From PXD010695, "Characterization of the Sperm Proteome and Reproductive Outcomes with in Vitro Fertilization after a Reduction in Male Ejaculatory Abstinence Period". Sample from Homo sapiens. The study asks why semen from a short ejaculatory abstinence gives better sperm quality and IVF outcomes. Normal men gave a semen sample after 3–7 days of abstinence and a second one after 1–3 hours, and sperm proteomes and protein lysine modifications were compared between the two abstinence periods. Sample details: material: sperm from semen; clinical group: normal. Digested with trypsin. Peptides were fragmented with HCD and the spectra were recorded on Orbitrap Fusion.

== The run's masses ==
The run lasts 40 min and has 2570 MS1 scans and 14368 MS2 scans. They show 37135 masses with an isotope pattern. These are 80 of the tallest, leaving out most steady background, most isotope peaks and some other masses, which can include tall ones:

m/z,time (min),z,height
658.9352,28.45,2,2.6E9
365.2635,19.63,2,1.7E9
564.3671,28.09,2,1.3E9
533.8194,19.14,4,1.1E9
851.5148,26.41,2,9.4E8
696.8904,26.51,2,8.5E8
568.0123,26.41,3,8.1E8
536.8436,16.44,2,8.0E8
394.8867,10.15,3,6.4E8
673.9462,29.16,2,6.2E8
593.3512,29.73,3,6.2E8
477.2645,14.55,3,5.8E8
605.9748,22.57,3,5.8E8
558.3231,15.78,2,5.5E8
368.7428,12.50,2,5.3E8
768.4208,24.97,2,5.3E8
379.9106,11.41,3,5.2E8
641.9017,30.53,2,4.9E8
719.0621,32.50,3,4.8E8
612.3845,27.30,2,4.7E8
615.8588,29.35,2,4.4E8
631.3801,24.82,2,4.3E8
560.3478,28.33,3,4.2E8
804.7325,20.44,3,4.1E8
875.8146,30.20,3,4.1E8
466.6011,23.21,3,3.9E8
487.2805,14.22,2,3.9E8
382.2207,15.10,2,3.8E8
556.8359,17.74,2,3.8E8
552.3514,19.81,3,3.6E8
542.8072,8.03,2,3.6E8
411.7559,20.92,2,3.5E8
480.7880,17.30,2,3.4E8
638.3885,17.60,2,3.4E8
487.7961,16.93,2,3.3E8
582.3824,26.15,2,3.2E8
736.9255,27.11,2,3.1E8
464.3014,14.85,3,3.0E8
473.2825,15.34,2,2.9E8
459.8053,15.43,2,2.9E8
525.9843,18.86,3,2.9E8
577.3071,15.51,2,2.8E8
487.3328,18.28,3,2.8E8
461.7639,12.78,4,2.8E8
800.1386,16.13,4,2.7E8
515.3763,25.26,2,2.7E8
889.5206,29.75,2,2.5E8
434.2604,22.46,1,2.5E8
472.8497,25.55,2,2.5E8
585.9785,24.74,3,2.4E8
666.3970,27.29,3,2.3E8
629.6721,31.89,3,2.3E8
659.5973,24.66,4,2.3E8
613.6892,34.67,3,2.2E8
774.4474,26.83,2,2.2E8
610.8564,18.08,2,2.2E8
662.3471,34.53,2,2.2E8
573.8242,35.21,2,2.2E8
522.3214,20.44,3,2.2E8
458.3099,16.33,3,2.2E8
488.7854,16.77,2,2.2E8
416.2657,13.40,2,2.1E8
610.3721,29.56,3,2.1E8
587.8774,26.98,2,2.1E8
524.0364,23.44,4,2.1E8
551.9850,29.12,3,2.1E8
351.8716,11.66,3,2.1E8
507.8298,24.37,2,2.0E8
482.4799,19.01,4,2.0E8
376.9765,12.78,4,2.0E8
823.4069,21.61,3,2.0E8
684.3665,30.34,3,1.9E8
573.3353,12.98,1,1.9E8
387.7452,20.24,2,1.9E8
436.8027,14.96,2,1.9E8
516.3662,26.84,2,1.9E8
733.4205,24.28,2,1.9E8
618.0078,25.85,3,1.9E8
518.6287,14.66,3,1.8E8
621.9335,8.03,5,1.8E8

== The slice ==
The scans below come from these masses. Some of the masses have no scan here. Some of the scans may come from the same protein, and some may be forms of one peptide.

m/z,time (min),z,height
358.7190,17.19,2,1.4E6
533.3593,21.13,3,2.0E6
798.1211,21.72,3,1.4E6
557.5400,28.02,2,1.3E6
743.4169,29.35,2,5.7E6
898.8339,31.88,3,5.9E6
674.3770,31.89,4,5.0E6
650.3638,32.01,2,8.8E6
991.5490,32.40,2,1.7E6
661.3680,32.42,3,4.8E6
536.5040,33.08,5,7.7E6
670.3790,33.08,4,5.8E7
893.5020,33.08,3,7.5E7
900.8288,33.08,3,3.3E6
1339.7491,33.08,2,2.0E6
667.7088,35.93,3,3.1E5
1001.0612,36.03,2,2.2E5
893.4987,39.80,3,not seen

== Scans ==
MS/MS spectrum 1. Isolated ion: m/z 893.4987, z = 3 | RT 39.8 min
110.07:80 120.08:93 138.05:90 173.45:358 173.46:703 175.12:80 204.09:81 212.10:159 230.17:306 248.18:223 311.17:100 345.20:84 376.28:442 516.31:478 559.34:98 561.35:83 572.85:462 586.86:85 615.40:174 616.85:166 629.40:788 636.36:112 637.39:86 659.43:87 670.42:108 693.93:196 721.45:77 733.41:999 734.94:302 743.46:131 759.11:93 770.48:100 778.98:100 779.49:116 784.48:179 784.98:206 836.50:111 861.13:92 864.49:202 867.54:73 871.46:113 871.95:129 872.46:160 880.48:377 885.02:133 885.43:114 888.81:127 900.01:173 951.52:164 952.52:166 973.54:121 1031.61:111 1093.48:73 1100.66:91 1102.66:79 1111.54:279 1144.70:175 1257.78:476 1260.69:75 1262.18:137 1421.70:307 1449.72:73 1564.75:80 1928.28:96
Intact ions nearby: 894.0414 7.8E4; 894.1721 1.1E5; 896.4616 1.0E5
Best hit: (+229.16)-DTIK(+229.16)DLLPNVC(+57.02)AFPMEK(+229.16) (prob. 99%)
From: Kunitz-type protease inhibitor 3 (SPINT3, P49223)
Marked peaks:
733.41  y4
629.40  b7 2+
516.31  b5 2+
1257.78  b7
572.85  b6 2+
376.28  y1
880.48  y5
1421.70  y10
230.17  whole tag
734.94  b9 2+
1111.54  y7
784.98  b10 2+ iso1
864.49  b11 2+
784.48  b10 2+
1144.70  b6
900.01  b12 2+
952.52  y6 iso1
951.52  y6
212.10  int. PN
973.54  b13 2+
636.36  y3
1031.61  b5
311.17  int. PNV
120.08  imm F
345.20  b1

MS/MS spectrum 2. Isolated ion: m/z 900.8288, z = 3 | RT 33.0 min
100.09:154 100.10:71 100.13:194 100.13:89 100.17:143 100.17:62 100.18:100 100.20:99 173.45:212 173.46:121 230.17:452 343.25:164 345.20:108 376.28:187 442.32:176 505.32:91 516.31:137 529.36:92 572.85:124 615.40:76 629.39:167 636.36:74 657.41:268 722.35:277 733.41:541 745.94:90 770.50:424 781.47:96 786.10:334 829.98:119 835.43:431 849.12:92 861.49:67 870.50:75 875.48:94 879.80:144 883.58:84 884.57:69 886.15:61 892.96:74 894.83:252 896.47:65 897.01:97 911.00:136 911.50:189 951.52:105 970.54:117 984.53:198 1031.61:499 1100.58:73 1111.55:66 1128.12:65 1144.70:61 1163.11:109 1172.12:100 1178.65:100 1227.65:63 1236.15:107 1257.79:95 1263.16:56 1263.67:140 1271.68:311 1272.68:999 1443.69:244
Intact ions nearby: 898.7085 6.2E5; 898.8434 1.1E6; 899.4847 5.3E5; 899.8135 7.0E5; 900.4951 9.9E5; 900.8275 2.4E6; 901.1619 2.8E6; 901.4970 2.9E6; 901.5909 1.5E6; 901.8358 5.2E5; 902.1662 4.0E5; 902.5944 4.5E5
Best hit: none found

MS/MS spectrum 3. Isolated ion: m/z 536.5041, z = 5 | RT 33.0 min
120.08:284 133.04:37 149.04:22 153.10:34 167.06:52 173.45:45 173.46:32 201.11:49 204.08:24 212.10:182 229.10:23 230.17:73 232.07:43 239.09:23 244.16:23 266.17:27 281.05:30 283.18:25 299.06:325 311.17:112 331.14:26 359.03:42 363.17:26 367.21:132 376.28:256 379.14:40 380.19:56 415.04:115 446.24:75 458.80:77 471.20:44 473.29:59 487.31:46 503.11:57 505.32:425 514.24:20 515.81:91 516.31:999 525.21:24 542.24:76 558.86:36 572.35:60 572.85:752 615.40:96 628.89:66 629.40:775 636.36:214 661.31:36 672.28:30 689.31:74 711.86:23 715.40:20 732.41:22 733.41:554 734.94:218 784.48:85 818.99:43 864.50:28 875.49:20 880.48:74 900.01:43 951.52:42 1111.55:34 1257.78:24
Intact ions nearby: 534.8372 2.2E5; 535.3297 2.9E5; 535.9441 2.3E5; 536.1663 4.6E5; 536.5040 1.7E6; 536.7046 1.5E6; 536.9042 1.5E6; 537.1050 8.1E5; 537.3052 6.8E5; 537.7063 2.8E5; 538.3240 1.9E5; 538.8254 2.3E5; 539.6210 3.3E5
Same neutral mass as scan 1, in a different charge state, but 7 min earlier. Shared peaks include that scan's b11 2+, b12 2+, y1, y3, y4, y5, y6 and y7.
Best hit: (+229.16)-DTIK(+229.16)DLLPNVC(+57.02)AFPMEK(+229.16) (prob. 99%)
From: Kunitz-type protease inhibitor 3 (SPINT3, P49223)
Marked peaks:
516.31  b5 2+
629.40  b7 2+
572.85  b6 2+
733.41  y4
505.32  y2
120.08  imm F
376.28  y1
734.94  b9 2+
636.36  y3
212.10  int. PN
367.21  y4 2+
311.17  int. PNV
784.48  b10 2+
458.80  b4 2+
542.24  int. PNVC(+57.02)A
446.24  b2
689.31  int. PNVC(+57.02)AF
880.48  y5
230.17  whole tag
473.29  int. K(+229.16)D
201.11  int. PM-CO
487.31  y2-H2O
471.20  int. PNVC(+57.02)
232.07  int. C(+57.02)A
900.01  b12 2+
951.52  y6
379.14  int. C(+57.02)AF
133.04  imm C(cam)
1111.55  y7
864.50  b11 2+
331.14  int. VC(+57.02)A
204.08  int. C(+57.02)A-CO
1257.78  b7
244.16  y2-H2O 2+
229.10  int. PM
715.40  y4-H2O

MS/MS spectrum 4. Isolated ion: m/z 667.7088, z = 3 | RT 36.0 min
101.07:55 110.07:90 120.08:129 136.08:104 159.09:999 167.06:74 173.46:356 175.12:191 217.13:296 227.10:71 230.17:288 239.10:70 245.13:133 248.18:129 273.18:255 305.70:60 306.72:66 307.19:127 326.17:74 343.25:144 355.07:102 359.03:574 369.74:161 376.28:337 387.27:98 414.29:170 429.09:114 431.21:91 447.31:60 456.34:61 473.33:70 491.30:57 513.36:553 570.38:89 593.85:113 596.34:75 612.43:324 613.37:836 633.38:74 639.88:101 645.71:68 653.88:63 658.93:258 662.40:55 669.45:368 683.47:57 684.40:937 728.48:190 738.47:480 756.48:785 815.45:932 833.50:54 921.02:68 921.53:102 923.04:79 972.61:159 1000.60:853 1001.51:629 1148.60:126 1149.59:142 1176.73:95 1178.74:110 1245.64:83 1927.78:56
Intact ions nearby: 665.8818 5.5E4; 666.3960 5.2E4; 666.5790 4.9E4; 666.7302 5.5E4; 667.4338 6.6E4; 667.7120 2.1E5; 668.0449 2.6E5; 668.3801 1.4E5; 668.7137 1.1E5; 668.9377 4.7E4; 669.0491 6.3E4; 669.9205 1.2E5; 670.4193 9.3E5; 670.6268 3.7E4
Best hit: (+229.16)-LAVVGSPFWMAPEVLR (prob. 90%)
From: Dual specificity testis-specific protein kinase 2 (TESK2, Q96S53)
Marked peaks:
159.09  imm W
684.40  y6
815.45  y7
1000.60  b8
613.37  y5
756.48  b6
513.36  b3
738.47  b6-H2O
669.45  b5
612.43  b4
217.13  int. PF-CO
230.17  whole tag
175.12  y1
728.48  a6
414.29  b2
972.61  a8
343.25  b1
1149.59  y9 iso1
245.13  int. PF
120.08  imm F
307.19  y5 2+
1148.60  y9
387.27  y3
431.21  int. PFW
1245.64  y10
596.34  y5-NH3
326.17  int. PEV
227.10  int. PE

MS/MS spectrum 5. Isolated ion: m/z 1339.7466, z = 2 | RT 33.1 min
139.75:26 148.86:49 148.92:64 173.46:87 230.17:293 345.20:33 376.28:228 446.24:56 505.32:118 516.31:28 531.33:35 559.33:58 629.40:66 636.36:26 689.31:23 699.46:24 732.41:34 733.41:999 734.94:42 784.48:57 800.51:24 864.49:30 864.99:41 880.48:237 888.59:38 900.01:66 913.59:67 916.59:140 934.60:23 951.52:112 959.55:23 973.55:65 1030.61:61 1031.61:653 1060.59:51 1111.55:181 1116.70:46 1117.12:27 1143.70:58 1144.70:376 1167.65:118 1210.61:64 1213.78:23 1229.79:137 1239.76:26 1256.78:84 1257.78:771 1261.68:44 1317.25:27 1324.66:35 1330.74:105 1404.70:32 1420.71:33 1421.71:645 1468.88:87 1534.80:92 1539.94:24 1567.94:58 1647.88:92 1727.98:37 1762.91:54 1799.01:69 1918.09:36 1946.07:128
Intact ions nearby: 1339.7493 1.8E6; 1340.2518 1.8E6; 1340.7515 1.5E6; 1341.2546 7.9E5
Same neutral mass as scan 1, at another charge, but 7 min earlier. Shared peaks include that scan's b13 2+, y1, y3, y4, y5, y6, y7 and y10.
Best hit: (+229.16)-DTIK(+229.16)DLLPNVC(+57.02)AFPMEK(+229.16) (prob. 99%)
From: Kunitz-type protease inhibitor 3 (SPINT3, P49223)
Marked peaks:
733.41  y4
1257.78  b7
1031.61  b5
1421.71  y10
1144.70  b6
230.17  whole tag
880.48  y5
376.28  y1
1111.55  y7
916.59  b4
1229.79  a7
1946.07  b13
1167.65  y16 2+
505.32  y2
951.52  y6
1330.74  precursor-H2O 2+
1534.80  y11
1647.88  y12
1468.88  b9
1799.01  b12
900.01  b12 2+
973.55  b13 2+
1210.61  y8
1567.94  b10
559.33  b3
784.48  b10 2+
446.24  b2
1762.91  y13
1060.59  y14 2+
1116.70  a6
734.94  b9 2+
864.99  b11 2+ iso1
888.59  a4
1727.98  b11
1918.09  a13
1324.66  y9
531.33  a3
345.20  b1
1404.70  y10-NH3
864.49  b11 2+
1117.12  y15 2+
1239.76  b7-H2O
636.36  y3
699.46  int. IK(+229.16)DL
1539.94  a10
689.31  int. PNVC(+57.02)AF

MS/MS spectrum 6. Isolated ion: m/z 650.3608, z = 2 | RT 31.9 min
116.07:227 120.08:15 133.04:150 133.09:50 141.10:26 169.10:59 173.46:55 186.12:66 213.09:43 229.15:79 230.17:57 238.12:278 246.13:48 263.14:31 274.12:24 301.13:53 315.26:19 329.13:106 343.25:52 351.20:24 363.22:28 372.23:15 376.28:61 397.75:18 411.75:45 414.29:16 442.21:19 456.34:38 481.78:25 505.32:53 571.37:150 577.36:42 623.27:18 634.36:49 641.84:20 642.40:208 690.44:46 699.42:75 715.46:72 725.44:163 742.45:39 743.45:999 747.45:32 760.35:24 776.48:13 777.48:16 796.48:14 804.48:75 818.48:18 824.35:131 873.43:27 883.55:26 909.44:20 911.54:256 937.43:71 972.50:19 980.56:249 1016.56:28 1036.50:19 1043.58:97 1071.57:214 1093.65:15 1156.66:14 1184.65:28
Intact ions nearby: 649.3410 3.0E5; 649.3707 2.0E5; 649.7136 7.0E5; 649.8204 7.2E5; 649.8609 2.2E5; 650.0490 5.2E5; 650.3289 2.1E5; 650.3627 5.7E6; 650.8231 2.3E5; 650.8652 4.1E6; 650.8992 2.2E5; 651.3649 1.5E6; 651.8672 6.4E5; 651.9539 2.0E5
Best hit: (+229.16)-ILDATPAC(+57.02)LP (prob. 99%)
From: Cytosolic Fe-S cluster assembly factor NUBP2 (NUBP2, Q9Y5Y2)
Marked peaks:
743.45  b5
911.54  b7
116.07  y1
1071.57  b8
642.40  b4
725.44  b5-H2O
133.04  imm C(cam)
571.37  b3
329.13  int. PAC(+57.02)
1043.58  a8
229.15  y2
715.46  a5
169.10  int. PA
230.17  whole tag
343.25  b1
246.13  int. C(+57.02)L-CO
456.34  b2
1184.65  b9
883.55  a7
141.10  int. PA-CO
274.12  int. C(+57.02)L
442.21  y4-H2O
315.26  a1
1156.66  a9

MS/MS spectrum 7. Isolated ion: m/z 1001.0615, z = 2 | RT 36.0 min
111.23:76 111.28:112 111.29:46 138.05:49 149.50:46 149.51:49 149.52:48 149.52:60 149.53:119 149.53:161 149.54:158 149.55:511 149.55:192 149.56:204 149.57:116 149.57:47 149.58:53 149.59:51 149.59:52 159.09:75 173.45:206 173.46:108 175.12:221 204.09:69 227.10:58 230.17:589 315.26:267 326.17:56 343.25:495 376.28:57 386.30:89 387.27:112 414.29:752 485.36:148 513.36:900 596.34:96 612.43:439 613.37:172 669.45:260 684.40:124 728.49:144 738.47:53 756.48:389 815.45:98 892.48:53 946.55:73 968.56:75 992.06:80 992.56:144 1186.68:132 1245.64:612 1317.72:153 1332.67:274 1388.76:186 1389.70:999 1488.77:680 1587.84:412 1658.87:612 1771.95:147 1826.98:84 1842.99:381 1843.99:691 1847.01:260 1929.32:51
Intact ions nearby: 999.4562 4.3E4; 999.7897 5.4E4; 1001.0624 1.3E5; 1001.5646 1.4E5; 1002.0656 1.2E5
Same neutral mass as scan 4, at another charge and at about the same time. Shared peaks include that scan's b5, b6, y1, y3, y5, y6, y7 and y10.
Best hit: (+229.16)-LAVVGSPFWMAPEVLR (prob. 99%)
From: Dual specificity testis-specific protein kinase 2 (TESK2, Q96S53)
Marked peaks:
1389.70  y12
513.36  b3
414.29  b2
1488.77  y13
1245.64  y10
1658.87  y15
230.17  whole tag
343.25  b1
612.43  b4
1587.84  y14
756.48  b6
1332.67  y11
315.26  a1
669.45  b5
175.12  y1
1388.76  b11
613.37  y5
1317.72  b10
485.36  a3
992.56  precursor-H2O 2+ iso1
728.49  a6
1186.68  b9
684.40  y6
387.27  y3
815.45  y7
596.34  y5-NH3
386.30  a2
992.06  precursor-H2O 2+
159.09  imm W
227.10  int. PE
326.17  int. PEV
738.47  b6-H2O

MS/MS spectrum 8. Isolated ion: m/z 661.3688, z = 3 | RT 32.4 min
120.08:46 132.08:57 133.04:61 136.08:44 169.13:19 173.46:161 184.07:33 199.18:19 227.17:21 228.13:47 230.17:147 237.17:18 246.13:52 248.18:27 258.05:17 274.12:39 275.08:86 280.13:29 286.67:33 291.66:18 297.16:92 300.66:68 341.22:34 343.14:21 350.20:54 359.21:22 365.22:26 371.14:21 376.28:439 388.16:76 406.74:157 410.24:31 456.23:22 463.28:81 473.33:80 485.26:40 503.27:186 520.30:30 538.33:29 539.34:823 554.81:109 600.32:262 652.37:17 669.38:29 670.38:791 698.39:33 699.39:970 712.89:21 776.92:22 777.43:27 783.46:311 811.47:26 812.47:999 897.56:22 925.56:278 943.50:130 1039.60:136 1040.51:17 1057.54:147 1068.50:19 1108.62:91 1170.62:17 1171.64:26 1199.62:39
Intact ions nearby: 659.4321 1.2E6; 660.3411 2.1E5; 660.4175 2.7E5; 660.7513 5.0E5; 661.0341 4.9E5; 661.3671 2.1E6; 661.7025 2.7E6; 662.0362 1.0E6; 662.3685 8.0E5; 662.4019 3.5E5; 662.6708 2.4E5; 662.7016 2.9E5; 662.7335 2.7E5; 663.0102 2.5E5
Best hit: (+229.16)-EGSPVLLNC(+57.02)LMYK(+229.16) (prob. 99%)
From: Dolichyl-diphosphooligosaccharide--protein glycosyltransferase subunit STT3A (STT3A, P46977)
Marked peaks:
812.47  b6
699.39  b5
539.34  y2
670.38  y3
376.28  y1
783.46  y4
925.56  b7
600.32  b4
503.27  b3
230.17  whole tag
1057.54  y6
1039.60  b8
943.50  y5
275.08  int. NC(+57.02)
388.16  int. LNC(+57.02)
133.04  imm C(cam)
246.13  int. C(+57.02)L-CO
228.13  int. LN
136.08  imm Y
485.26  b3-H2O
1199.62  b9
274.12  int. C(+57.02)L
341.22  int. LLN
1171.64  a9
897.56  a7
359.21  b1
227.17  int. LL
199.18  int. LL-CO
652.37  y3-H2O
1040.51  y6-NH3
1170.62  y7

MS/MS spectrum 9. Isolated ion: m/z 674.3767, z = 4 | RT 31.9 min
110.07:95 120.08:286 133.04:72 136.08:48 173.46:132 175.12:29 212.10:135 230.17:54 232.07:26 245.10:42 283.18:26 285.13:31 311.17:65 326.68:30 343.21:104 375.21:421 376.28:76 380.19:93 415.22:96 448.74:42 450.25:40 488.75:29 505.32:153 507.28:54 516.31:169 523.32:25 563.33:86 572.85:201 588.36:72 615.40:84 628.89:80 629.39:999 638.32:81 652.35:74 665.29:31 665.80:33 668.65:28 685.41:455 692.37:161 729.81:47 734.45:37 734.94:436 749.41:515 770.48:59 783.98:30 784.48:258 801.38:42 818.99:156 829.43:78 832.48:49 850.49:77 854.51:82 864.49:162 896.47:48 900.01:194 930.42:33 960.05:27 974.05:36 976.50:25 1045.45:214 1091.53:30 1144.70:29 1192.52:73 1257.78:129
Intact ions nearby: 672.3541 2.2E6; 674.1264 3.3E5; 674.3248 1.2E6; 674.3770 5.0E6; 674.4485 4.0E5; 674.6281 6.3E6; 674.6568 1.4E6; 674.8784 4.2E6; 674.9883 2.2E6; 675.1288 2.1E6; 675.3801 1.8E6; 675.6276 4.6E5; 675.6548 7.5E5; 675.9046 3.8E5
Against scan 3, this peptide measures about 15.99 Da heavier. Shared peaks include that scan's b7, b7 2+, b9 2+, b10 2+, b11 2+, b12 2+, y1 and y2. Shifted by that mass, divided by the ion's charge: scan 3's y3 to 652.35, y4 to 749.41, y4 2+ to 375.21, y5 to 896.47.
Best hit: (+229.16)-DTIK(+229.16)DLLPNVC(+57.02)AFPM(+15.99)EK(+229.16) (prob. 99%)
From: Kunitz-type protease inhibitor 3 (SPINT3, P49223)
Marked peaks:
629.39  b7 2+
749.41  y4
685.41  y4-CH4SO
734.94  b9 2+
375.21  y4 2+
120.08  imm F
784.48  b10 2+
572.85  b6 2+
900.01  b12 2+
516.31  b5 2+
864.49  b11 2+
505.32  y2
212.10  int. PN
1257.78  b7
343.21  y4-CH4SO 2+
376.28  y1
652.35  y3
588.36  y3-CH4SO
133.04  imm C(cam)
311.17  int. PNV
230.17  whole tag
832.48  y5-CH4SO
896.47  y5
245.10  int. PM(+15.99)
448.74  y5 2+
326.68  y3 2+
1144.70  b6
232.07  int. C(+57.02)A

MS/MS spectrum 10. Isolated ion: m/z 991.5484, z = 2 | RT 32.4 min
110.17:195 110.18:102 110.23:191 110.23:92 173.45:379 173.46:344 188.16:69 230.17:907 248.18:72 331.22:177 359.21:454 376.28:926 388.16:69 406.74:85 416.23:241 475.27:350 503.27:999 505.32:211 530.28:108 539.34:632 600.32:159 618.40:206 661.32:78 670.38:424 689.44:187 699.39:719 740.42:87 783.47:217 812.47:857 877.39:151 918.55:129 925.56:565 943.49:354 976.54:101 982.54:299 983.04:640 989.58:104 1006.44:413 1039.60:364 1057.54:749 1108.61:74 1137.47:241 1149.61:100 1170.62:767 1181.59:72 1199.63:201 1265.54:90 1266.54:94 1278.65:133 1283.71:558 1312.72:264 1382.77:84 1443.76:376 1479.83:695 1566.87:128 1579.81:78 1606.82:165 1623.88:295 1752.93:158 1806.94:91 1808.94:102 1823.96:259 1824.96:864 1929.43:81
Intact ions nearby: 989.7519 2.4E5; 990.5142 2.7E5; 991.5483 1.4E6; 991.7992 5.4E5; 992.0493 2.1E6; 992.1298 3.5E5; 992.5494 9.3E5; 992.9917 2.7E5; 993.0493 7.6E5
The same neutral mass as scan 8, in a different charge state and at about the same time. Shared peaks include that scan's b9, y1, y2, y3, y4, y5, y6 and y7.
Best hit: (+229.16)-EGSPVLLNC(+57.02)LMYK(+229.16) (prob. 99%)
From: Dolichyl-diphosphooligosaccharide--protein glycosyltransferase subunit STT3A (STT3A, P46977)
Marked peaks:
503.27  b3
376.28  y1
230.17  whole tag
812.47  b6
1170.62  y7
1057.54  y6
699.39  b5
1479.83  y10
983.04  precursor-NH3 2+
539.34  y2
925.56  b7
1283.71  y8
359.21  b1
670.38  y3
1443.76  b11
1039.60  b8
943.49  y5
475.27  a3
982.54  precursor-H2O 2+
1623.88  y12
1312.72  b10
416.23  b2
783.47  y4
1199.63  b9
331.22  a1
1606.82  b12
600.32  b4
1566.87  y11
740.42  y10 2+
1382.77  y9
388.16  int. LNC(+57.02)

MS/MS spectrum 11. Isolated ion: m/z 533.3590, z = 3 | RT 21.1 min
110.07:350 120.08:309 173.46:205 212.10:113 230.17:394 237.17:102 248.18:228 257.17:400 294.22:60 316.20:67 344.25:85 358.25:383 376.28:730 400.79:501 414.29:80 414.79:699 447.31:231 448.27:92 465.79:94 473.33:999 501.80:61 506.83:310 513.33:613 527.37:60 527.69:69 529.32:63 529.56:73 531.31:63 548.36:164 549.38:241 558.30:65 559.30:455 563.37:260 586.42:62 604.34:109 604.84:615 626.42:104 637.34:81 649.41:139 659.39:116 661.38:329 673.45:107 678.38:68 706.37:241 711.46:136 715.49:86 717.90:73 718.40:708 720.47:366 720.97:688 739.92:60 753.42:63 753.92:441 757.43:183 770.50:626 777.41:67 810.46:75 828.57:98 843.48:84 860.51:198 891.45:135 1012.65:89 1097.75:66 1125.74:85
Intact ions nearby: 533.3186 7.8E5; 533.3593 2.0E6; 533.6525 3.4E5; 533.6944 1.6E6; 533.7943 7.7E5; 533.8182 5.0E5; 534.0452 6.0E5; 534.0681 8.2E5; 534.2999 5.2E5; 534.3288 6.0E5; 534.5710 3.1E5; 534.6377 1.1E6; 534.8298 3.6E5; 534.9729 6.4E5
Best hit: (+229.16)-K(+229.16)QLPSIPK(+229.16) (prob. 99%)
From: AKT-interacting protein (AKTIP, Q9H8T0)
Marked peaks:
473.33  y2
376.28  y1
414.79  b3 2+
770.50  y5
230.17  whole tag
358.25  b2 2+
506.83  b5 2+
563.37  b6 2+
673.45  y4
237.17  y2 2+
828.57  b3
1012.65  b5
715.49  b2
1125.74  b6
527.69  precursor-NH3 3+
1097.75  a6
586.42  y3
294.22  b1 2+

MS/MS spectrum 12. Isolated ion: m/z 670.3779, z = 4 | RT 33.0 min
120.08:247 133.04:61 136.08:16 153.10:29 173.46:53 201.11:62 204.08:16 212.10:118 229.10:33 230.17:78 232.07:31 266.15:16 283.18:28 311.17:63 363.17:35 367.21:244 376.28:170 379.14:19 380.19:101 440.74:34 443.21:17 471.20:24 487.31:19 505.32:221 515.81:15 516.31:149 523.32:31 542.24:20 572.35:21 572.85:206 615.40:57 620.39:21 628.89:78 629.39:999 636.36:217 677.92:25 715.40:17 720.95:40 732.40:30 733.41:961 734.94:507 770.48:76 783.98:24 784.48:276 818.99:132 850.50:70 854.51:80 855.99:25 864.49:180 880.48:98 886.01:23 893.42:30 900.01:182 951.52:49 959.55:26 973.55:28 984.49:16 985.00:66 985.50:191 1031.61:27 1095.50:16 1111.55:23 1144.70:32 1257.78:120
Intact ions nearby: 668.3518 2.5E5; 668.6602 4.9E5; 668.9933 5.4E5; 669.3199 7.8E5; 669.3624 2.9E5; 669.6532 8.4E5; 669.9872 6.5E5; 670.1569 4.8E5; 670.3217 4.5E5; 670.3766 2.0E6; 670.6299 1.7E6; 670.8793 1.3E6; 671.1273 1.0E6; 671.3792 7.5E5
Same neutral mass as scan 3, at another charge and at about the same time. Shared peaks include that scan's y1, y2, y3, y4, y4 2+, y5, y6 and y7.
Best hit: (+229.16)-DTIK(+229.16)DLLPNVC(+57.02)AFPMEK(+229.16) (prob. 99%)
From: Kunitz-type protease inhibitor 3 (SPINT3, P49223)
Marked peaks:
629.39  b7 2+
733.41  y4
734.94  b9 2+
784.48  b10 2+
120.08  imm F
367.21  y4 2+
505.32  y2
636.36  y3
572.85  b6 2+
900.01  b12 2+
864.49  b11 2+
376.28  y1
516.31  b5 2+
1257.78  b7
212.10  int. PN
880.48  y5
230.17  whole tag
311.17  int. PNV
201.11  int. PM-CO
133.04  imm C(cam)
951.52  y6
440.74  y5 2+
229.10  int. PM
1144.70  b6
232.07  int. C(+57.02)A
973.55  b13 2+
1031.61  b5
677.92  b8 2+
855.99  b11-NH3 2+
471.20  int. PNVC(+57.02)
1111.55  y7
620.39  b7-H2O 2+
542.24  int. PNVC(+57.02)A
379.14  int. C(+57.02)AF
487.31  y2-H2O
715.40  y4-H2O
204.08  int. C(+57.02)A-CO

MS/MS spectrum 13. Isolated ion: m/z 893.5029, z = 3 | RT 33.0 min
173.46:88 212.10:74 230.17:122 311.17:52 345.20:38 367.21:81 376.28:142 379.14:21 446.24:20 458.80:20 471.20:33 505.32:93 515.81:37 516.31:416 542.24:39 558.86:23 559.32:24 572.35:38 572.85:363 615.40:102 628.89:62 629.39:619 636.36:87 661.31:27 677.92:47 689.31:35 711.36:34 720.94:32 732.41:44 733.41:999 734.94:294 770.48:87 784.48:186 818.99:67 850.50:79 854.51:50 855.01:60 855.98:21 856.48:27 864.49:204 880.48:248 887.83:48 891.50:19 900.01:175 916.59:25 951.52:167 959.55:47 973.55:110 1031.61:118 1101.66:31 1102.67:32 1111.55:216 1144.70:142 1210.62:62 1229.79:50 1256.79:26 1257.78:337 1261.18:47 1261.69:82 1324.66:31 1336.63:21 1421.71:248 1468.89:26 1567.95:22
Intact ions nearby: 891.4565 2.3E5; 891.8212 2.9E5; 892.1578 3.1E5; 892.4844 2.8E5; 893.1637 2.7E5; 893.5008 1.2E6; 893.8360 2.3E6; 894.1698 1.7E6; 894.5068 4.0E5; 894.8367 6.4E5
Same neutral mass as scan 3, in a different charge state and at about the same time. The peaks in common include scan 3's y1, y2, y3, y4, y4 2+, y5, y6 and y7.
Best hit: (+229.16)-DTIK(+229.16)DLLPNVC(+57.02)AFPMEK(+229.16) (prob. 99%)
From: Kunitz-type protease inhibitor 3 (SPINT3, P49223)
Marked peaks:
733.41  y4
629.39  b7 2+
516.31  b5 2+
572.85  b6 2+
1257.78  b7
734.94  b9 2+
1421.71  y10
880.48  y5
1111.55  y7
864.49  b11 2+
784.48  b10 2+
900.01  b12 2+
951.52  y6
376.28  y1
1144.70  b6
230.17  whole tag
1031.61  b5
973.55  b13 2+
505.32  y2
636.36  y3
367.21  y4 2+
212.10  int. PN
1210.62  y8
311.17  int. PNV
1229.79  a7
887.83  precursor-NH3 3+
677.92  b8 2+
542.24  int. PNVC(+57.02)A
345.20  b1
689.31  int. PNVC(+57.02)AF
711.36  y10 2+
471.20  int. PNVC(+57.02)
1324.66  y9
856.48  b11-NH3 2+ iso1
1468.89  b9
916.59  b4
1567.95  b10
379.14  int. C(+57.02)AF
855.98  b11-NH3 2+
458.80  b4 2+
446.24  b2
891.50  b12-NH3 2+

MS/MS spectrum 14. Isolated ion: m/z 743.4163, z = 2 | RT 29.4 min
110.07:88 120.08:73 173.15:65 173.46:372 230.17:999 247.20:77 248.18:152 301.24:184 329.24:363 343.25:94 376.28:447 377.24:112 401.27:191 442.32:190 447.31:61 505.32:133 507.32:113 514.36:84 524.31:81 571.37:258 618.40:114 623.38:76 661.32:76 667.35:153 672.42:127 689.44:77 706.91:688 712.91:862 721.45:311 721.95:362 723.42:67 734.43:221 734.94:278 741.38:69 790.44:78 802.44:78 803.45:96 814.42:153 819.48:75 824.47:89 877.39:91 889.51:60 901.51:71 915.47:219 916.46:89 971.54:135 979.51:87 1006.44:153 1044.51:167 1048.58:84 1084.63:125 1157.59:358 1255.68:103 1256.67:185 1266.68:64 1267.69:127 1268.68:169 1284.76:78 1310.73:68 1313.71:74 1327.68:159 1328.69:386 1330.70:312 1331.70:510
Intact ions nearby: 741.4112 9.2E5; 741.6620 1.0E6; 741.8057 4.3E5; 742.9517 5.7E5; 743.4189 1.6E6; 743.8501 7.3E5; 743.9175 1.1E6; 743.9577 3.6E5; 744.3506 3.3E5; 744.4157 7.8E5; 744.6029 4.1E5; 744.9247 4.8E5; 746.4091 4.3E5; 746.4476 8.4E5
Best hit: (+229.16)-VLETFC(+57.02)MK(+229.16) (prob. 99%)
From: EF-hand calcium-binding domain-containing protein 6 (EFCAB6, Q5THR3)
Marked peaks:
230.17  whole tag
376.28  y1
329.24  b1
1157.59  y7
571.37  b3
915.47  y5
442.32  b2
301.24  a1
1044.51  y6
667.35  y3
814.42  y4
672.42  b4
507.32  y2
979.51  b6
819.48  b5
120.08  imm F

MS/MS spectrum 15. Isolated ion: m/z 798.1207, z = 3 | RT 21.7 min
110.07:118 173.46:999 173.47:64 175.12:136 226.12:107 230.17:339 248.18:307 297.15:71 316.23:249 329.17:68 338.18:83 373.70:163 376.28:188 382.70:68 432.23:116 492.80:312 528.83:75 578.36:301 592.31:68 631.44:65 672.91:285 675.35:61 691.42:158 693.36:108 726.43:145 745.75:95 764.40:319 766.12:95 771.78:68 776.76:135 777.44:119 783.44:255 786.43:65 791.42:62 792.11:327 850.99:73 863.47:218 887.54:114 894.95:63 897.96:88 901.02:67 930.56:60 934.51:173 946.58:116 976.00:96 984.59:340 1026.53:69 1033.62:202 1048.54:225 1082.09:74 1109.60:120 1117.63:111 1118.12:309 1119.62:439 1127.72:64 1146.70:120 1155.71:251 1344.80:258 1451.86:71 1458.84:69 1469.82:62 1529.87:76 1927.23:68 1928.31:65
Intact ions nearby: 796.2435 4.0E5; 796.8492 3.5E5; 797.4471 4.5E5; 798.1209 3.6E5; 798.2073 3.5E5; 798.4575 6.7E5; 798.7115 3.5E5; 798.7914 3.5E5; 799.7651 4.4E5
Best hit: (+229.16)-SSSTTAVANPTLSSLDVK(+229.16)R (prob. 99%)
From: EF-hand calcium-binding domain-containing protein 6 (EFCAB6, Q5THR3)
Marked peaks:
230.17  whole tag
792.11  precursor-H2O 3+
764.40  b6
672.91  y10 2+
1344.80  y10
316.23  y3 2+
1048.54  b9
863.47  b7
1033.62  y7
934.51  b8
175.12  y1
1109.60  b18 2+
1146.70  y8
946.58  y6
693.36  b5
1529.87  y12
1458.84  y11
592.31  b4
901.02  y15 2+
631.44  y3
675.35  b5-H2O

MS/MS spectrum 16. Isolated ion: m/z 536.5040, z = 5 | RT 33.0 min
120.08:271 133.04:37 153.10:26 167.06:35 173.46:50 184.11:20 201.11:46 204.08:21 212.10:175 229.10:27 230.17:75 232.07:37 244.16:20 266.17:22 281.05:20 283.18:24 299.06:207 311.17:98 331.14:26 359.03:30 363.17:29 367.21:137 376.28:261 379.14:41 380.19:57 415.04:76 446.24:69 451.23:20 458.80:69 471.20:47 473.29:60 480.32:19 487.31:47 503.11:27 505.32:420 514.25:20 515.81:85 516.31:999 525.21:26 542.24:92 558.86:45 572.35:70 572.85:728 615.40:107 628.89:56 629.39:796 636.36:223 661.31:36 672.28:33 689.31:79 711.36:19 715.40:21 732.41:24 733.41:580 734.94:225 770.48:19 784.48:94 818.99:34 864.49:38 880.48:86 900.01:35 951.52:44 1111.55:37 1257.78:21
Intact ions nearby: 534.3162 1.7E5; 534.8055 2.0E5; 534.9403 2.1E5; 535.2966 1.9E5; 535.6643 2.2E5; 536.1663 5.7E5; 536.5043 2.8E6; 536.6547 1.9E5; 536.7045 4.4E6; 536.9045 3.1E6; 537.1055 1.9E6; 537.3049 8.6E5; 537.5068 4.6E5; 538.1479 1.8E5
Same precursor as scan 3 and at about the same time. Shared peaks include scan 3's y1, y2, y3, y4, y4 2+, y5, y6 and y7.
Best hit: (+229.16)-DTIK(+229.16)DLLPNVC(+57.02)AFPMEK(+229.16) (prob. 99%)
From: Kunitz-type protease inhibitor 3 (SPINT3, P49223)
Marked peaks:
516.31  b5 2+
629.39  b7 2+
572.85  b6 2+
733.41  y4
505.32  y2
120.08  imm F
376.28  y1
734.94  b9 2+
636.36  y3
212.10  int. PN
367.21  y4 2+
311.17  int. PNV
784.48  b10 2+
542.24  int. PNVC(+57.02)A
880.48  y5
689.31  int. PNVC(+57.02)AF
230.17  whole tag
446.24  b2
458.80  b4 2+
473.29  int. K(+229.16)D
471.20  int. PNVC(+57.02)
487.31  y2-H2O
201.11  int. PM-CO
951.52  y6
379.14  int. C(+57.02)AF
864.49  b11 2+
1111.55  y7
133.04  imm C(cam)
232.07  int. C(+57.02)A
900.01  b12 2+
229.10  int. PM
331.14  int. VC(+57.02)A
715.40  y4-H2O
1257.78  b7
204.08  int. C(+57.02)A-CO
244.16  y2-H2O 2+
184.11  int. PN-CO
711.36  y10 2+

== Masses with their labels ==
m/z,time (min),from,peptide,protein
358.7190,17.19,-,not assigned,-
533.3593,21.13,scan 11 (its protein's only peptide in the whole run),(+229.16)-K(+229.16)QLPSIPK(+229.16),AKTIP (rests on one peptide)
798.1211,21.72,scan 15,(+229.16)-SSSTTAVANPTLSSLDVK(+229.16)R,EFCAB6
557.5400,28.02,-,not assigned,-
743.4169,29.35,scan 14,(+229.16)-VLETFC(+57.02)MK(+229.16),EFCAB6
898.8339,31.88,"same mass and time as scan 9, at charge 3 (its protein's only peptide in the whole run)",(+229.16)-DTIK(+229.16)DLLPNVC(+57.02)AFPM(+15.99)EK(+229.16),SPINT3 (rests on one peptide)
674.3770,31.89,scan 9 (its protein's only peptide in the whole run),(+229.16)-DTIK(+229.16)DLLPNVC(+57.02)AFPM(+15.99)EK(+229.16),SPINT3 (rests on one peptide)
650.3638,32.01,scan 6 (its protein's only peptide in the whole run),(+229.16)-ILDATPAC(+57.02)LP,NUBP2 (rests on one peptide)
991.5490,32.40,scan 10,(+229.16)-EGSPVLLNC(+57.02)LMYK(+229.16),STT3A
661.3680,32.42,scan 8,(+229.16)-EGSPVLLNC(+57.02)LMYK(+229.16),STT3A
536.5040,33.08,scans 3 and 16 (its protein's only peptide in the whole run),(+229.16)-DTIK(+229.16)DLLPNVC(+57.02)AFPMEK(+229.16),SPINT3 (rests on one peptide)
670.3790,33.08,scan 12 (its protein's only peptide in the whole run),(+229.16)-DTIK(+229.16)DLLPNVC(+57.02)AFPMEK(+229.16),SPINT3 (rests on one peptide)
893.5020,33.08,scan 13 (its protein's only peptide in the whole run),(+229.16)-DTIK(+229.16)DLLPNVC(+57.02)AFPMEK(+229.16),SPINT3 (rests on one peptide)
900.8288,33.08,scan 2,not assigned,-
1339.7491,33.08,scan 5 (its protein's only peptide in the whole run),(+229.16)-DTIK(+229.16)DLLPNVC(+57.02)AFPMEK(+229.16),SPINT3 (rests on one peptide)
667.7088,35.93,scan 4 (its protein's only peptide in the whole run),(+229.16)-LAVVGSPFWMAPEVLR,TESK2 (rests on one peptide)
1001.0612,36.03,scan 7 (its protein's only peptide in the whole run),(+229.16)-LAVVGSPFWMAPEVLR,TESK2 (rests on one peptide)
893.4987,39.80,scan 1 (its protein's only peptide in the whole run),(+229.16)-DTIK(+229.16)DLLPNVC(+57.02)AFPMEK(+229.16),SPINT3 (rests on one peptide)

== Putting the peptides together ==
- Scans 14 and 15: 2 peptides of EF-hand calcium-binding domain-containing protein 6 (EFCAB6, Q5THR3). These scans cover residues 44-62 and 200-207 of its 1501 residues.